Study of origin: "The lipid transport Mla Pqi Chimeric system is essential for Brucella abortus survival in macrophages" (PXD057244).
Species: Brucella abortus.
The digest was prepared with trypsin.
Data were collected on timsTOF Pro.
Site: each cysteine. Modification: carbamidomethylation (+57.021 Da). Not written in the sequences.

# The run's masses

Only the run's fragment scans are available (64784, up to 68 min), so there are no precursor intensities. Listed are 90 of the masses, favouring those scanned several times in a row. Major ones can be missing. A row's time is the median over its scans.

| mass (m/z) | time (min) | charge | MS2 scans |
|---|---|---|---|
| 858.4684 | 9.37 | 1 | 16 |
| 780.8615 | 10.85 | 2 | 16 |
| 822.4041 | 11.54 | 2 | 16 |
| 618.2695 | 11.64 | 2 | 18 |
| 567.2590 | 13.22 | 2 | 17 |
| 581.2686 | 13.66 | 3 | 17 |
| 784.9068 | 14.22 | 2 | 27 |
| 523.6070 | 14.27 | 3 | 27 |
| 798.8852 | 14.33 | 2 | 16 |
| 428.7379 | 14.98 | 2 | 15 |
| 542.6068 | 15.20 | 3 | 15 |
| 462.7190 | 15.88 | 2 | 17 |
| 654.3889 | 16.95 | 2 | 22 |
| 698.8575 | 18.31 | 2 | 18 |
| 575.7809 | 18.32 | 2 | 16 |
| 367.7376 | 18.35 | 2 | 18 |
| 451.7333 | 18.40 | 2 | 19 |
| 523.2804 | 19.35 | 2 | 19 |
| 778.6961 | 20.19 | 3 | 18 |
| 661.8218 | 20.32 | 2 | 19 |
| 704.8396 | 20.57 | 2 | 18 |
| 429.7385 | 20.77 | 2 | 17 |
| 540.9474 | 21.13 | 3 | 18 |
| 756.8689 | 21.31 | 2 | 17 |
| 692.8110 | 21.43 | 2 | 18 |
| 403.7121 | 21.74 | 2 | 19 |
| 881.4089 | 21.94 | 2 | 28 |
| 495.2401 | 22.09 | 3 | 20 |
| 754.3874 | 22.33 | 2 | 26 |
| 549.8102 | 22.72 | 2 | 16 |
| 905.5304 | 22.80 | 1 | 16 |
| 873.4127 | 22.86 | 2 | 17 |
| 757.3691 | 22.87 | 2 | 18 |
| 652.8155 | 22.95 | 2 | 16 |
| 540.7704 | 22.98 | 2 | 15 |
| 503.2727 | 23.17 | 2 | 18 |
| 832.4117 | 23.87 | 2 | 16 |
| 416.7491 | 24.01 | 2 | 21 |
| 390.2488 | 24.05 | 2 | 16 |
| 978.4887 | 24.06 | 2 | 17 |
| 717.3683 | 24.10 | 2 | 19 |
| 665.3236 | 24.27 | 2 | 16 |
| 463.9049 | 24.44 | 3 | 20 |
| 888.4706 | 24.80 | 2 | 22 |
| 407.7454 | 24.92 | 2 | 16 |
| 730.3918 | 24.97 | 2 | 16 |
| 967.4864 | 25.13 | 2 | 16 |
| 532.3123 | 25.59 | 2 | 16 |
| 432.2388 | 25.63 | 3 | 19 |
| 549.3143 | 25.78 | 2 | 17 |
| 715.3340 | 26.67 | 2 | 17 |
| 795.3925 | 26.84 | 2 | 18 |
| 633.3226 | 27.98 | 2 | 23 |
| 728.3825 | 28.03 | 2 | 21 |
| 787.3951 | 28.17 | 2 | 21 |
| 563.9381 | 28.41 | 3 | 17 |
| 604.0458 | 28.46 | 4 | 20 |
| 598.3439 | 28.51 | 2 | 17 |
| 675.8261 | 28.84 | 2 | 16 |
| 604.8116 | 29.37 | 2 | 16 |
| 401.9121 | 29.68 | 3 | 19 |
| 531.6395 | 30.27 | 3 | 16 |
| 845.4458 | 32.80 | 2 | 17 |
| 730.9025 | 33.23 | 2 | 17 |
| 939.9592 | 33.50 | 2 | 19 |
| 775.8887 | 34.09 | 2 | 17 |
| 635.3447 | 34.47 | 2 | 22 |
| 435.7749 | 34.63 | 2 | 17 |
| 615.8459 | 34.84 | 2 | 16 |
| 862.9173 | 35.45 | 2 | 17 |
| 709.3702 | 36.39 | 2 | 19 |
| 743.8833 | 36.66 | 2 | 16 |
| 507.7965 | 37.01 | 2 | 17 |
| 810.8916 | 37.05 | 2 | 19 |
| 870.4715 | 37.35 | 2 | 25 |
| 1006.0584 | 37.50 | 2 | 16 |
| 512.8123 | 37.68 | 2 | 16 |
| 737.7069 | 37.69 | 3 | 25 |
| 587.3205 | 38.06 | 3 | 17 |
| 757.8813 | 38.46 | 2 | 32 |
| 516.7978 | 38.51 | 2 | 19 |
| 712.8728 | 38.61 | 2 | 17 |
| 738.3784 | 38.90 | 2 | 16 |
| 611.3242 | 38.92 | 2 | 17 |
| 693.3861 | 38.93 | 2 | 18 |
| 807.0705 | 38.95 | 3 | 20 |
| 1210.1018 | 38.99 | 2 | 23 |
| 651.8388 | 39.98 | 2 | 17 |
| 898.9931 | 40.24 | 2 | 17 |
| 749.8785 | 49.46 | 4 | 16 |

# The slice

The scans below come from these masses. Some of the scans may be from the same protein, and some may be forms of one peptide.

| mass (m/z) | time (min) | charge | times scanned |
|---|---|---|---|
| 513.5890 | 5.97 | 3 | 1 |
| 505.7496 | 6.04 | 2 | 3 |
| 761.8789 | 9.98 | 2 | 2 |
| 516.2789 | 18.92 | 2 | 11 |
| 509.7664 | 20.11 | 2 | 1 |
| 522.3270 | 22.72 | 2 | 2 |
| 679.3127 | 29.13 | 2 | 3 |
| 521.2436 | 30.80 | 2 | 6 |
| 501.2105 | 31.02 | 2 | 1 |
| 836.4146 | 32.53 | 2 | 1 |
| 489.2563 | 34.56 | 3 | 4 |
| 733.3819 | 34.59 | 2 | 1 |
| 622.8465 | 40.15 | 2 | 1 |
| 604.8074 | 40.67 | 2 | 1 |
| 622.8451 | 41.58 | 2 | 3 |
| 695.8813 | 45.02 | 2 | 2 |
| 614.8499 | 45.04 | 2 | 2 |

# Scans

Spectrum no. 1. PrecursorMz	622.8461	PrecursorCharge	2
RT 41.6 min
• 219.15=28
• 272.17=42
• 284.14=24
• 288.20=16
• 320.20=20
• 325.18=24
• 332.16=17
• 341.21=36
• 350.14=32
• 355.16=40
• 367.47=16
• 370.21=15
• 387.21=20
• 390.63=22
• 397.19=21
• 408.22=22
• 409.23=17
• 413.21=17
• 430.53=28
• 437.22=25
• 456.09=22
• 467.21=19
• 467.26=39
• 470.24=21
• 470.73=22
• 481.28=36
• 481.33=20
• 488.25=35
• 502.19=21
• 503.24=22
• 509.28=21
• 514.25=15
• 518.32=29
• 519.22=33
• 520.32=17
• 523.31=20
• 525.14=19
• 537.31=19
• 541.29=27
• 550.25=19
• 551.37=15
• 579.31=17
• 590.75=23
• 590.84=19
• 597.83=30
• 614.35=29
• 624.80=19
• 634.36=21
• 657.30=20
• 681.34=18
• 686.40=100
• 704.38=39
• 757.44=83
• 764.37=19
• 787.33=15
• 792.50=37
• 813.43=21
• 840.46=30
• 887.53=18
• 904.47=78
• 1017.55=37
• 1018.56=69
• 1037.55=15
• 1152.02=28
Candidate: NLLM[+15.9949]APAFVPR
How sure: 99%
Peaks accounted for: 686.40 y6, 757.44 y7, 904.47 y8, 272.17 y2, 1017.55 y9, 488.25 b4, 518.32 y4, 470.24 b4-18, 509.28 y9^2, 590.84 prec-64^2

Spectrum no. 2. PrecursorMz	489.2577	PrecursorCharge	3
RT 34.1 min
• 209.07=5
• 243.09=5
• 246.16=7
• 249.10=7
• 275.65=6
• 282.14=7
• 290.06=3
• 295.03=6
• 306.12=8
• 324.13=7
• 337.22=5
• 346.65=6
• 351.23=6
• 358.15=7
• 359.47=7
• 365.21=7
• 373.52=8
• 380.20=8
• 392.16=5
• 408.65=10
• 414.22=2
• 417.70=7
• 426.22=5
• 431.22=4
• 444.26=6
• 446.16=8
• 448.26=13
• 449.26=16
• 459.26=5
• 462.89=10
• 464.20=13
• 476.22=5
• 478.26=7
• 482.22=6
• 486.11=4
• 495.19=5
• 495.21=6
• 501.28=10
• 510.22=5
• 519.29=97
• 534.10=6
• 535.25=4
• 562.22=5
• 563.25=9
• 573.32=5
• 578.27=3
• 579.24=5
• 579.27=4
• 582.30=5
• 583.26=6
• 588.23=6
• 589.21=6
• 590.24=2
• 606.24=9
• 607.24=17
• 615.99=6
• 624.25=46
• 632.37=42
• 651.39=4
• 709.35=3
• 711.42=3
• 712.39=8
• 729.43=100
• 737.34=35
Candidate: EHGWNIPLATTAR
How sure: 99%
Peaks accounted for: 729.43 y7, 519.29 y5, 624.25 b5, 632.37 y6, 737.34 b6, 448.26 y4, 501.28 y5-18, 606.24 b5-18, 306.12 b3-18, 712.39 y7-17, 365.21 y7^2, 324.13 b3, 417.70 b7^2, 246.16 y2, 249.10 b2-18, 358.15 int GWN, 495.21 int HGWN, 482.22 a4, 510.22 b4, 431.22 y4-17, 711.42 y7-18

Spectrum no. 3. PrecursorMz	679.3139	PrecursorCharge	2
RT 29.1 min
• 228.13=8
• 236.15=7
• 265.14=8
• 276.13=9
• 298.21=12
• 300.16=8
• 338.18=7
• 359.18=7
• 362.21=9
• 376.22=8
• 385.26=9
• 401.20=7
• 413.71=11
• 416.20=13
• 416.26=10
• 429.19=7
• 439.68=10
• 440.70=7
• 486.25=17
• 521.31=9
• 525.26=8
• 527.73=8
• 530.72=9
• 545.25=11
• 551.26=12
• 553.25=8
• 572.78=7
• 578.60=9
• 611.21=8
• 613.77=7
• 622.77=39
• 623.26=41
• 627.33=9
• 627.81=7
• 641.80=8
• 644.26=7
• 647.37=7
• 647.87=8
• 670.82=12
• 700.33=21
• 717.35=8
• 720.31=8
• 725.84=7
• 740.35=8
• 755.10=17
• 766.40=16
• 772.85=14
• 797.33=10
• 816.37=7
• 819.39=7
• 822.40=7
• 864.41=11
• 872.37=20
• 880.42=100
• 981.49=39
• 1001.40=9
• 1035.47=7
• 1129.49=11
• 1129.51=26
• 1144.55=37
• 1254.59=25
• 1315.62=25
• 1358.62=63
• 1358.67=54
Candidate: IDKEGDFHGPWG
How sure: 99%
Peaks accounted for: 622.77 y11^2, 1129.51 y10, 700.33 y6, 872.37 y8, 486.25 b4, 416.20 y4, 797.33 y7-18, 1001.40 y9, 525.26 b5-18, 641.80 b11^2, 553.25 y5, 359.18 y3, 613.77 y11-18^2

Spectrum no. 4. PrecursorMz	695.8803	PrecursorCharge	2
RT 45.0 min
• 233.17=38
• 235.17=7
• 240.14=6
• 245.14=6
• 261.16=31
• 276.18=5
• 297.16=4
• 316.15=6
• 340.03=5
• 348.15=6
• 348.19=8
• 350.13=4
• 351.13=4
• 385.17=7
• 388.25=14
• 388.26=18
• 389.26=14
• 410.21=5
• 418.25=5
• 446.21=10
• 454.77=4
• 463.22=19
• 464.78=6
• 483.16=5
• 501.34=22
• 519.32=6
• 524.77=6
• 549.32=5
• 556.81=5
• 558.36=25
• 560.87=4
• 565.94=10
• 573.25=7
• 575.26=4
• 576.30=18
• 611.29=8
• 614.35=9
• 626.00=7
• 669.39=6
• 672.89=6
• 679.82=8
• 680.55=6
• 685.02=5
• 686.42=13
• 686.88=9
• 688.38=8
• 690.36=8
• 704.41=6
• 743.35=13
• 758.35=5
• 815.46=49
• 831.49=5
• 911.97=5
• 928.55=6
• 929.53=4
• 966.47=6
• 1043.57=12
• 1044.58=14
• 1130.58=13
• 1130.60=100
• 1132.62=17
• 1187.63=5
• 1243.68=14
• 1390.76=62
Candidate: FLSDLEQGLLAGK
How sure: 99%
Peaks accounted for: 1130.60 y11, 1390.76 prec, 815.46 y8, 233.17 a2, 261.16 b2, 558.36 y6, 501.34 y5, 463.22 b4, 388.26 y4, 576.30 b5, 1044.58 y10+i, 1243.68 y12, 686.42 y7, 1043.57 y10, 686.88 prec-18^2, 348.19 b3, 464.78 y9^2, 669.39 y7-17, 928.55 y9, 316.15 int LSD, 556.81 y11-18^2, 1187.63 b11

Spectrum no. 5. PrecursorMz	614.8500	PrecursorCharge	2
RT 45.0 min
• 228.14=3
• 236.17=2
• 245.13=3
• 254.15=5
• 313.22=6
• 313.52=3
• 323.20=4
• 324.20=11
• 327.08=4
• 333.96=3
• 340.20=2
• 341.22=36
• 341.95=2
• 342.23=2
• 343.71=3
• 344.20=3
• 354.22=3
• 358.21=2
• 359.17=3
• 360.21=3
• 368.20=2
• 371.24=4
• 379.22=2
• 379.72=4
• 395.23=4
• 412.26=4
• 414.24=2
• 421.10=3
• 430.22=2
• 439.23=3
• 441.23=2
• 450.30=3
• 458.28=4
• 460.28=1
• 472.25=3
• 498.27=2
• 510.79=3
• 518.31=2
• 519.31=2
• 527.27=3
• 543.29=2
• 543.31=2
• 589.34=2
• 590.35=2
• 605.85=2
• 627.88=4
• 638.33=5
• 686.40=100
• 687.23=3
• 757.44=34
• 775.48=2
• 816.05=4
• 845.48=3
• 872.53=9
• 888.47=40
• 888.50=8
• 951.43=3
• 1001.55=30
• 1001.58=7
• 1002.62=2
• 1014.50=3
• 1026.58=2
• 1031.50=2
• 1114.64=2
Compared with scan 1, the neutral mass is about 15.99 Da lighter. Shared peaks include scan 1's y4, y6 and y7. Moved by the same mass: that scan's b4 to 472.25, y8 to 888.47, y9 to 1001.55.
Candidate: NLLMAPAFVPR
How sure: 99%
Peaks accounted for: 686.40 y6, 888.47 y8, 341.22 b3, 757.44 y7, 1001.55 y9, 324.20 b3-17, 313.22 a3, 323.20 b3-18, 371.24 y3, 354.22 y3-17, 472.25 b4, 245.13 int LM, 228.14 b2, 343.71 y6^2, 605.85 prec-18^2, 1114.64 y10, 379.22 y7^2, 518.31 y4, 589.34 y5, 543.29 b5

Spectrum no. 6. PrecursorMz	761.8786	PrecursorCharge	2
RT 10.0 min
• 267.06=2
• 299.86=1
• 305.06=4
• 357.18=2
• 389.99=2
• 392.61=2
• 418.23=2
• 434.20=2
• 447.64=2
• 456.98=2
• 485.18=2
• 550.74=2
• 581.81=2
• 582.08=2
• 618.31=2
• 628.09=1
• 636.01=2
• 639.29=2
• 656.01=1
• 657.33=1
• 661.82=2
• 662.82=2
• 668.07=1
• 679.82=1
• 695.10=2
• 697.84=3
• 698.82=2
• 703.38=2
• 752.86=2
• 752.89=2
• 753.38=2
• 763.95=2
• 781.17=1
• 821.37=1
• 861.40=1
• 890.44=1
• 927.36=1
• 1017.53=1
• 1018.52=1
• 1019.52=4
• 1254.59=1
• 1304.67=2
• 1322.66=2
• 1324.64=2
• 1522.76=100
Candidate: SLSSMKGEREEAAK
How sure: 90%
Peaks accounted for: 1522.76 prec, 703.38 y6, 618.31 y11^2, 418.23 y4, 661.82 y12^2, 752.86 prec-18^2, 753.38 prec-17^2, 357.18 b4-18, 1322.66 y12, 1017.53 y9, 679.82 b13-18^2

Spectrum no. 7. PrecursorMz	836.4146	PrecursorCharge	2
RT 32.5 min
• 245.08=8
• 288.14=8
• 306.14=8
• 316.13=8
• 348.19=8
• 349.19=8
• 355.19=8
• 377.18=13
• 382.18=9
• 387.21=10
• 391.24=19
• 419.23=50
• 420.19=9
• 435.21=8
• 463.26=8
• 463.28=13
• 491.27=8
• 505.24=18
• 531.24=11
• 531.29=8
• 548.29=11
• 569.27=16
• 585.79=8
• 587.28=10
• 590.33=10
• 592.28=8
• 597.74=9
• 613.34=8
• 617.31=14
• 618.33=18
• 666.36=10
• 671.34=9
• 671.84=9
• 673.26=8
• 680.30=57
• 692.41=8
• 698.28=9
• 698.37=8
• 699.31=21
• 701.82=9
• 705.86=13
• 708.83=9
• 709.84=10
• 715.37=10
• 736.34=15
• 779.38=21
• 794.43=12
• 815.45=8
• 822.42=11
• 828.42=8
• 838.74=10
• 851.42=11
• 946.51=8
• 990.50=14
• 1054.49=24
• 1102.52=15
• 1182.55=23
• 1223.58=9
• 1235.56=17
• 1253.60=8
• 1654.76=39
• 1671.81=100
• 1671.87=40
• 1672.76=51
Candidate: IAAYAQGFAVM[+15.9949]EAASR
How sure: 90%
Peaks accounted for: 1671.81 prec, 680.30 y6, 419.23 b4, 1054.49 y10, 1182.55 y11, 779.38 y7, 391.24 a4, 618.33 b6, 990.50 y10-64, 377.18 int AAYA, 822.42 b8, 590.33 a6, 715.37 y7-64, 708.83 y13^2, 420.19 int YAQG, 1253.60 y12

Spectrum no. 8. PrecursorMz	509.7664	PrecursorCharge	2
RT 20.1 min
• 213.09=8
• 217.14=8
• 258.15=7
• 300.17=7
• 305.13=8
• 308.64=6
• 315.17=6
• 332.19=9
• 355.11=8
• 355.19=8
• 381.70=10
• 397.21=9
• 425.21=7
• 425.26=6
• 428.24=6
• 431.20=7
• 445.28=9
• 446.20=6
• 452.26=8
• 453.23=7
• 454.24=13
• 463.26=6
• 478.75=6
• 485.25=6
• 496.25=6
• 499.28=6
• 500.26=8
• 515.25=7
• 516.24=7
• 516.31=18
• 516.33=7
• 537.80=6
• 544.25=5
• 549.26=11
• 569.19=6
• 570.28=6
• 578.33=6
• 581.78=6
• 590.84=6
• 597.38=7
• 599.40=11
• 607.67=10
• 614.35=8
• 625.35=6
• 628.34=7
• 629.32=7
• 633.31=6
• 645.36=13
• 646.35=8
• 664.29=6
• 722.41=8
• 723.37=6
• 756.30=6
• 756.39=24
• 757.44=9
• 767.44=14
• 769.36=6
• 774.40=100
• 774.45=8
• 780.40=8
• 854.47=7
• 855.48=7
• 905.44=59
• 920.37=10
Candidate: IMEEALNAK
How sure: 99%
Peaks accounted for: 774.40 y7, 905.44 y8, 756.39 y7-18, 516.31 y5, 645.36 y6, 332.19 y3, 445.28 y4, 217.14 a2, 453.23 y8^2, 315.17 y3-17, 499.28 y5-17

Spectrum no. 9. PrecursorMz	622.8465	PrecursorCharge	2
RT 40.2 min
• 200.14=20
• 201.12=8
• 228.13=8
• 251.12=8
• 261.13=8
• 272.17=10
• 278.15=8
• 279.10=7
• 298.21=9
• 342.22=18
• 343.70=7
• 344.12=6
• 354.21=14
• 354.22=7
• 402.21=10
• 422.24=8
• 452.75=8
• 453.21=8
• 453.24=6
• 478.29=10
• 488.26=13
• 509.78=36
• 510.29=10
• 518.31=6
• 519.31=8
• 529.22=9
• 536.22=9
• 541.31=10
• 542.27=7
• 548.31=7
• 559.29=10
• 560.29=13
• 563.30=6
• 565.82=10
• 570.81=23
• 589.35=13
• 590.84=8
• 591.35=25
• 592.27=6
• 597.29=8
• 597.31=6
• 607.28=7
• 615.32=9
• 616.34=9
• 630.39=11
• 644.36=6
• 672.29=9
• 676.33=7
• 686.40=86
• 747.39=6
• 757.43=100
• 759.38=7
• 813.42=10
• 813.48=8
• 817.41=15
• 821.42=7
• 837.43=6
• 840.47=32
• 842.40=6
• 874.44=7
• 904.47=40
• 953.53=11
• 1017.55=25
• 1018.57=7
Same precursor as scan 1. Shared peaks include scan 1's b4, y2, y4, y6, y7, y8 and y9.
Candidate: NLLM[+15.9949]APAFVPR
How sure: 99%
Peaks accounted for: 757.43 y7, 686.40 y6, 904.47 y8, 840.47 y8-64, 1017.55 y9, 200.14 a2, 354.21 y3-17, 488.26 b4, 589.35 y5, 559.29 b5, 272.17 y2, 565.82 y10^2, 228.13 b2, 590.84 prec-64^2, 261.13 int LM[+15.9949], 452.75 y8^2, 542.27 b5-17, 343.70 y6^2, 874.44 b8, 518.31 y4

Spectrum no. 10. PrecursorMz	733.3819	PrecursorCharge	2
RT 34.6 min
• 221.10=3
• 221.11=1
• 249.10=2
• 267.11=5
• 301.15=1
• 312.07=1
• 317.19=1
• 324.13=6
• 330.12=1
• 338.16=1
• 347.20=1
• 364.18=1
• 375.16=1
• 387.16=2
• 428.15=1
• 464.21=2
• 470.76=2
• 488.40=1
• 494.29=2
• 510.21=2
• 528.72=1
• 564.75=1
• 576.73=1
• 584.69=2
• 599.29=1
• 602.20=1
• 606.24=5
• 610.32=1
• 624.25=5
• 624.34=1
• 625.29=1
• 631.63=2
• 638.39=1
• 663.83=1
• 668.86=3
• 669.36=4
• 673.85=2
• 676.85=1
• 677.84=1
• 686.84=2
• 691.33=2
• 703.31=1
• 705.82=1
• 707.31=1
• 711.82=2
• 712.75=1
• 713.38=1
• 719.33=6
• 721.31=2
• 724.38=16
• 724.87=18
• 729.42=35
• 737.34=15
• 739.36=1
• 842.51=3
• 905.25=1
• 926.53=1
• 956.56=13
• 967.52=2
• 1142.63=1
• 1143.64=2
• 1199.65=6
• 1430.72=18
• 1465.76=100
The same neutral mass as scan 2, in a different charge state and at about the same time. Recurring here: scan 2's b3, b4, b5, b6 and y7.
Candidate: EHGWNIPLATTAR
How sure: 99%
Peaks accounted for: 1465.76 prec, 729.42 y7, 724.87 prec-17^2, 724.38 prec-18^2, 737.34 b6, 956.56 y9, 719.33 b6-18, 1199.65 y11, 324.13 b3, 267.11 b2, 606.24 b5-18, 624.25 b5, 669.36 y12^2+i, 668.86 y12^2, 842.51 y8, 510.21 b4, 249.10 b2-18, 347.20 y3, 1142.63 y10

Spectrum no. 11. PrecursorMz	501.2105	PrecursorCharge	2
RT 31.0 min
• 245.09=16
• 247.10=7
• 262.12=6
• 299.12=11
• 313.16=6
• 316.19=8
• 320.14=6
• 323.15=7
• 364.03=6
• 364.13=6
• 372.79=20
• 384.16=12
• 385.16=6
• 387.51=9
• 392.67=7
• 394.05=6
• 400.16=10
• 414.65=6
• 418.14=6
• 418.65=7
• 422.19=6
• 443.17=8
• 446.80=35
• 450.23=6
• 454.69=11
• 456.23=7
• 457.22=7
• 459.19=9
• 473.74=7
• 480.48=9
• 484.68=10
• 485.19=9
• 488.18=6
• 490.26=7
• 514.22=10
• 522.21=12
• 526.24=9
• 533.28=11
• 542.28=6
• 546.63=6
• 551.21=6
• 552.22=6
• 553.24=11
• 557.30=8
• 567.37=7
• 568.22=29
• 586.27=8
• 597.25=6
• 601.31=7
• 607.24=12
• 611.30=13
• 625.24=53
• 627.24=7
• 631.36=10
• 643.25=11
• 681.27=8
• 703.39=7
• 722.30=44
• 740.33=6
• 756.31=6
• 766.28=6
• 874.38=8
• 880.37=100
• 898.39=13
Candidate: EGDFHGPWG
How sure: 90%
Peaks accounted for: 625.24 b6-18, 722.30 b7-18, 568.22 b5-18, 454.69 b8-18^2, 643.25 b6, 400.16 int DFH, 262.12 y2

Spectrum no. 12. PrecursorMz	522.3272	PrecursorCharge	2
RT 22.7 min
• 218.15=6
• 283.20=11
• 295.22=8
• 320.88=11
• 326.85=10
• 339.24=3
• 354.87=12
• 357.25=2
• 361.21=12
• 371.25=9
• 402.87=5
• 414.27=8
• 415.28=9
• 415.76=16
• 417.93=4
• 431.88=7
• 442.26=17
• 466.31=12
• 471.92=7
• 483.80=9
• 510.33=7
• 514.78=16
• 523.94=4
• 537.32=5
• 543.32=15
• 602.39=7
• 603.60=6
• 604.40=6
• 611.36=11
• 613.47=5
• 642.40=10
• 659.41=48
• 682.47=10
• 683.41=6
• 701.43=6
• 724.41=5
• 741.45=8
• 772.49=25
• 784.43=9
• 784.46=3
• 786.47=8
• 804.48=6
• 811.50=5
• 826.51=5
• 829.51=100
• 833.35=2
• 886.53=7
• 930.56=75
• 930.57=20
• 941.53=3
Candidate: none found

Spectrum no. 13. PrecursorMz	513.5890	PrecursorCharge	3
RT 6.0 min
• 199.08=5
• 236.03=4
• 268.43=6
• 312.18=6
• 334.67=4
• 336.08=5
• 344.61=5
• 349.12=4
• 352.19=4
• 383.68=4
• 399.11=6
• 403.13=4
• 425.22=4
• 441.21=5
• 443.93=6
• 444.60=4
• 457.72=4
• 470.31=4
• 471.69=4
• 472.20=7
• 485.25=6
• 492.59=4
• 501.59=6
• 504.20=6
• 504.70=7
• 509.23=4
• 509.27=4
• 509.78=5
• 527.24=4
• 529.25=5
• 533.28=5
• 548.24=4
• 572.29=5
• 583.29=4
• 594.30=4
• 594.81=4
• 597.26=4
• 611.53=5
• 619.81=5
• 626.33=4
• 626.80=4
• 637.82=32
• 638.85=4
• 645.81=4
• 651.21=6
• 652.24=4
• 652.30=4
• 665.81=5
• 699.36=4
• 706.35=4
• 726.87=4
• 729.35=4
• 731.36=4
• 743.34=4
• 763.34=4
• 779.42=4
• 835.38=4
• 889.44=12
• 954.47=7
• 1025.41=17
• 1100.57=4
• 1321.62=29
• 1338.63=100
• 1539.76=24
Candidate: SLSSM[+15.9949]KGEREEAAK
How sure: 90%
Peaks accounted for: 1338.63 y12, 1321.62 b12, 889.44 y8, 652.30 b12-18^2, 1100.57 y10-64, 509.27 y9^2, 352.19 y6^2

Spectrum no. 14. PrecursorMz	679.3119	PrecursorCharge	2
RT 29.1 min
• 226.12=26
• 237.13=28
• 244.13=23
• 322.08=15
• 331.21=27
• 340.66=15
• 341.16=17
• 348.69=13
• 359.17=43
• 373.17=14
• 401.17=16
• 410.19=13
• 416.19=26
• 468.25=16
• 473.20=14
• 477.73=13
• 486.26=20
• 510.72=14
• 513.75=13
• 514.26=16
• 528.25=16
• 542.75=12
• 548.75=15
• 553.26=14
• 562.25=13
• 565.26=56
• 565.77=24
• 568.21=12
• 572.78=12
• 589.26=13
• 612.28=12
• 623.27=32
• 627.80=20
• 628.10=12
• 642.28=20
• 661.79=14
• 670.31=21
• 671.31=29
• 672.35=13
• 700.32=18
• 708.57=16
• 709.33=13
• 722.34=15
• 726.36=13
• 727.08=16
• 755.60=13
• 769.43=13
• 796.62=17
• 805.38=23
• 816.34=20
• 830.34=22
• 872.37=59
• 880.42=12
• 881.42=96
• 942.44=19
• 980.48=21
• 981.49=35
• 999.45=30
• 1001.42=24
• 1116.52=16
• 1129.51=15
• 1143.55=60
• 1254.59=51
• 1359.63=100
The same precursor as scan 3 and at about the same time. Recurring here: that scan's b4, y3, y4, y5, y6, y8, y9 and y10.
Candidate: IDKEGDFHGPWG
How sure: 99%
Peaks accounted for: 872.37 y8, 565.26 y10^2, 359.17 y3, 999.45 b9, 416.19 y4, 1001.42 y9, 805.38 b7, 670.31 prec-18^2, 486.26 b4, 942.44 b8, 700.32 y6, 468.25 b4-18, 548.75 b10^2, 1129.51 y10, 553.26 y5, 373.17 int DKE

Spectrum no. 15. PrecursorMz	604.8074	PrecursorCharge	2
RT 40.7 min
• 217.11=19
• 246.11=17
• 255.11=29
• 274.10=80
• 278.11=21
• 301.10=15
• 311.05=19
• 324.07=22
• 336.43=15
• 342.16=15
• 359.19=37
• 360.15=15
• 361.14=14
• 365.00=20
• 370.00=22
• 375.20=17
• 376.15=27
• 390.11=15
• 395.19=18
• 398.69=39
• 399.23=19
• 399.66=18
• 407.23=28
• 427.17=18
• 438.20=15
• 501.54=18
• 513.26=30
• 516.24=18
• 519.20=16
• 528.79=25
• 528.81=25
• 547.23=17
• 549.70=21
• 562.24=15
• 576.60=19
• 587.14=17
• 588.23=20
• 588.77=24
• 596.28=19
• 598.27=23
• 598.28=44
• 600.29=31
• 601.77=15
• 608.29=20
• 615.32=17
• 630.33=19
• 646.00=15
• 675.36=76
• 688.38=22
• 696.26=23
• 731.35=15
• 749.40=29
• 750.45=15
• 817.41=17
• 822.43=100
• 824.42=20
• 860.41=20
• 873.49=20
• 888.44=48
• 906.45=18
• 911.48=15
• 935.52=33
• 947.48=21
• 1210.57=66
Candidate: SGEIFNLICR
How sure: 90%
Peaks accounted for: 822.43 y6, 274.10 b3, 675.36 y5, 935.52 y7, 516.24 b5-18, 246.11 a3

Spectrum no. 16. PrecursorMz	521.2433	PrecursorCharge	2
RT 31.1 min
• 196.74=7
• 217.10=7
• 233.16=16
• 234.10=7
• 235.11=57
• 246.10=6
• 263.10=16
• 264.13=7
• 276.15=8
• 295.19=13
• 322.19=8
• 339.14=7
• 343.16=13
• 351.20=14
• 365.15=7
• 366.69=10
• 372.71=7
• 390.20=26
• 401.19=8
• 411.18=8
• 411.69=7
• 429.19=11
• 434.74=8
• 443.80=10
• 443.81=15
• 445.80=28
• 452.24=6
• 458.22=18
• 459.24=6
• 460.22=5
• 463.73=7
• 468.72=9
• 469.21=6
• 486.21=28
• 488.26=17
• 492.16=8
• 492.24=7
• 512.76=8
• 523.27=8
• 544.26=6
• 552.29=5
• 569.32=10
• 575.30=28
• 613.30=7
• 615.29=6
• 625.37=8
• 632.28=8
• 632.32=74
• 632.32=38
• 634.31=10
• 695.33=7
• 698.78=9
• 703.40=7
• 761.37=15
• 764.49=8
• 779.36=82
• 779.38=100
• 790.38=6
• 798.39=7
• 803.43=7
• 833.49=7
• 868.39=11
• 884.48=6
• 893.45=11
Candidate: DFFGSHGFK
How sure: 99%
Peaks accounted for: 779.38 y7, 632.32 y6, 235.11 a2, 575.30 y5, 390.20 y7^2, 488.26 y4, 263.10 b2, 761.37 y7-18, 351.20 y3, 429.19 int FGSH, 463.73 y8^2, 615.29 y6-17

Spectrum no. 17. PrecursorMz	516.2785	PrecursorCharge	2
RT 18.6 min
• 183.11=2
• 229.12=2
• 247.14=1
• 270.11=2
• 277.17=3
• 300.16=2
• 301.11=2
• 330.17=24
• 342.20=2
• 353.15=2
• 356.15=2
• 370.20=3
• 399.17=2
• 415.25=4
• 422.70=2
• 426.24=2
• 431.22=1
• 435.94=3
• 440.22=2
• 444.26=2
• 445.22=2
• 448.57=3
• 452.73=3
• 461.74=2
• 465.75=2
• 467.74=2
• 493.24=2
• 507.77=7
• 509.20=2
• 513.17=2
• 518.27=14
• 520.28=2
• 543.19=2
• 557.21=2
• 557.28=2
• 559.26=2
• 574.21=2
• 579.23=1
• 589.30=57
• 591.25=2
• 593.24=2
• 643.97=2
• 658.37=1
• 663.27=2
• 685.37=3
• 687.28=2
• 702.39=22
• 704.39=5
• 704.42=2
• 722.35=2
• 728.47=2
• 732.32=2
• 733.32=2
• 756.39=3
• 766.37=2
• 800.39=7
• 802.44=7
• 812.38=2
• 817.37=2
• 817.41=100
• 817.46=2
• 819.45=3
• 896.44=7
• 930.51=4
Candidate: TLDIANQTR
How sure: 99%
Peaks accounted for: 817.41 y7, 589.30 y5, 330.17 b3, 702.39 y6, 518.27 y4, 800.39 y7-17, 507.77 prec-17^2, 930.51 y8, 756.39 b7, 229.12 int LD, 465.75 y8^2, 342.20 int LDI

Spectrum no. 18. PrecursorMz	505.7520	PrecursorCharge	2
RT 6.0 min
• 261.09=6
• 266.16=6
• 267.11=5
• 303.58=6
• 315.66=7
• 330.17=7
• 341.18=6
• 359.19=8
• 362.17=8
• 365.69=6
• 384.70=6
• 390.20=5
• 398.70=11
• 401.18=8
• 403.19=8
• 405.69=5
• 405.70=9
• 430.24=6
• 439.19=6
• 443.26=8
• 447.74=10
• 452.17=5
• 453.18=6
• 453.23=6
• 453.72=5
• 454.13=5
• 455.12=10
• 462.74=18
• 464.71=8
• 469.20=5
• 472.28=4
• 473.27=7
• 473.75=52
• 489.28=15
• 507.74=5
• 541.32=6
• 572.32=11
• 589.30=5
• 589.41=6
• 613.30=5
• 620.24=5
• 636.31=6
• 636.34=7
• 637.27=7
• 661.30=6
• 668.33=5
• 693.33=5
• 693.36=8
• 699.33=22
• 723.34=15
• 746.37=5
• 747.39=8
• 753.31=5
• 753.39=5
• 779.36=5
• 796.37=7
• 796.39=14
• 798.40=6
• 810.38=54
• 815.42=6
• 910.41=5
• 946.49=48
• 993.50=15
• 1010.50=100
Candidate: SLSSM[+15.9949]KGER
How sure: 95%
Peaks accounted for: 1010.50 prec, 810.38 y7, 473.75 prec-64^2, 489.28 y4, 723.34 y6, 362.17 y6^2, 330.17 y6-64^2, 636.31 y5, 453.23 y8-18^2, 405.69 y7^2, 453.72 y8-17^2

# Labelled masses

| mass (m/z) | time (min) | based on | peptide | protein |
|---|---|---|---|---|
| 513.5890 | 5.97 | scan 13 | SLSSM[+15.9949]KGEREEAAK | gnd |
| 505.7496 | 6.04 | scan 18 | SLSSM[+15.9949]KGER | gnd |
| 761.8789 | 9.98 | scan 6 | SLSSMKGEREEAAK | gnd |
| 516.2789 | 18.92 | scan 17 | TLDIANQTR | gnd |
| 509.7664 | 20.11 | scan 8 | IMEEALNAK | Uncharacterized protein (Q57E12) |
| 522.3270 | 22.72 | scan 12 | unlabelled | - |
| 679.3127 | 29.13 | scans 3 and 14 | IDKEGDFHGPWG | gnd |
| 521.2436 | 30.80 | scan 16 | DFFGSHGFK | gnd |
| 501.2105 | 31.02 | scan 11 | EGDFHGPWG | gnd |
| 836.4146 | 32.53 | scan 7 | IAAYAQGFAVM[+15.9949]EAASR | gnd |
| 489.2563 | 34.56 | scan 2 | EHGWNIPLATTAR | gnd |
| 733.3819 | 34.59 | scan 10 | EHGWNIPLATTAR | gnd |
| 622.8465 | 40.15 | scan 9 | NLLM[+15.9949]APAFVPR | gnd |
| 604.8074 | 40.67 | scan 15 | SGEIFNLICR | Uncharacterized protein (Q57E12) |
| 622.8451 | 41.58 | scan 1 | NLLM[+15.9949]APAFVPR | gnd |
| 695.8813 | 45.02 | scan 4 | FLSDLEQGLLAGK | gnd |
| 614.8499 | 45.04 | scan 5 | NLLMAPAFVPR | gnd |

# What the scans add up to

- Scans 1, 2, 3, 4, 5, 6, 7, 9, 10, 11, 13, 14, 16, 17 and 18: 10 peptides of 6-phosphogluconate dehydrogenase, decarboxylating (gnd, Q579X5). These scans cover residues 290-303, 311-361, 388-398, 448-456 and 458-469 of its 469 residues.
- Scans 8 and 15: 2 peptides of Uncharacterized protein (BruAb1_0749, Q57E12). These scans cover residues 23-32 and 47-55 of its 65 residues.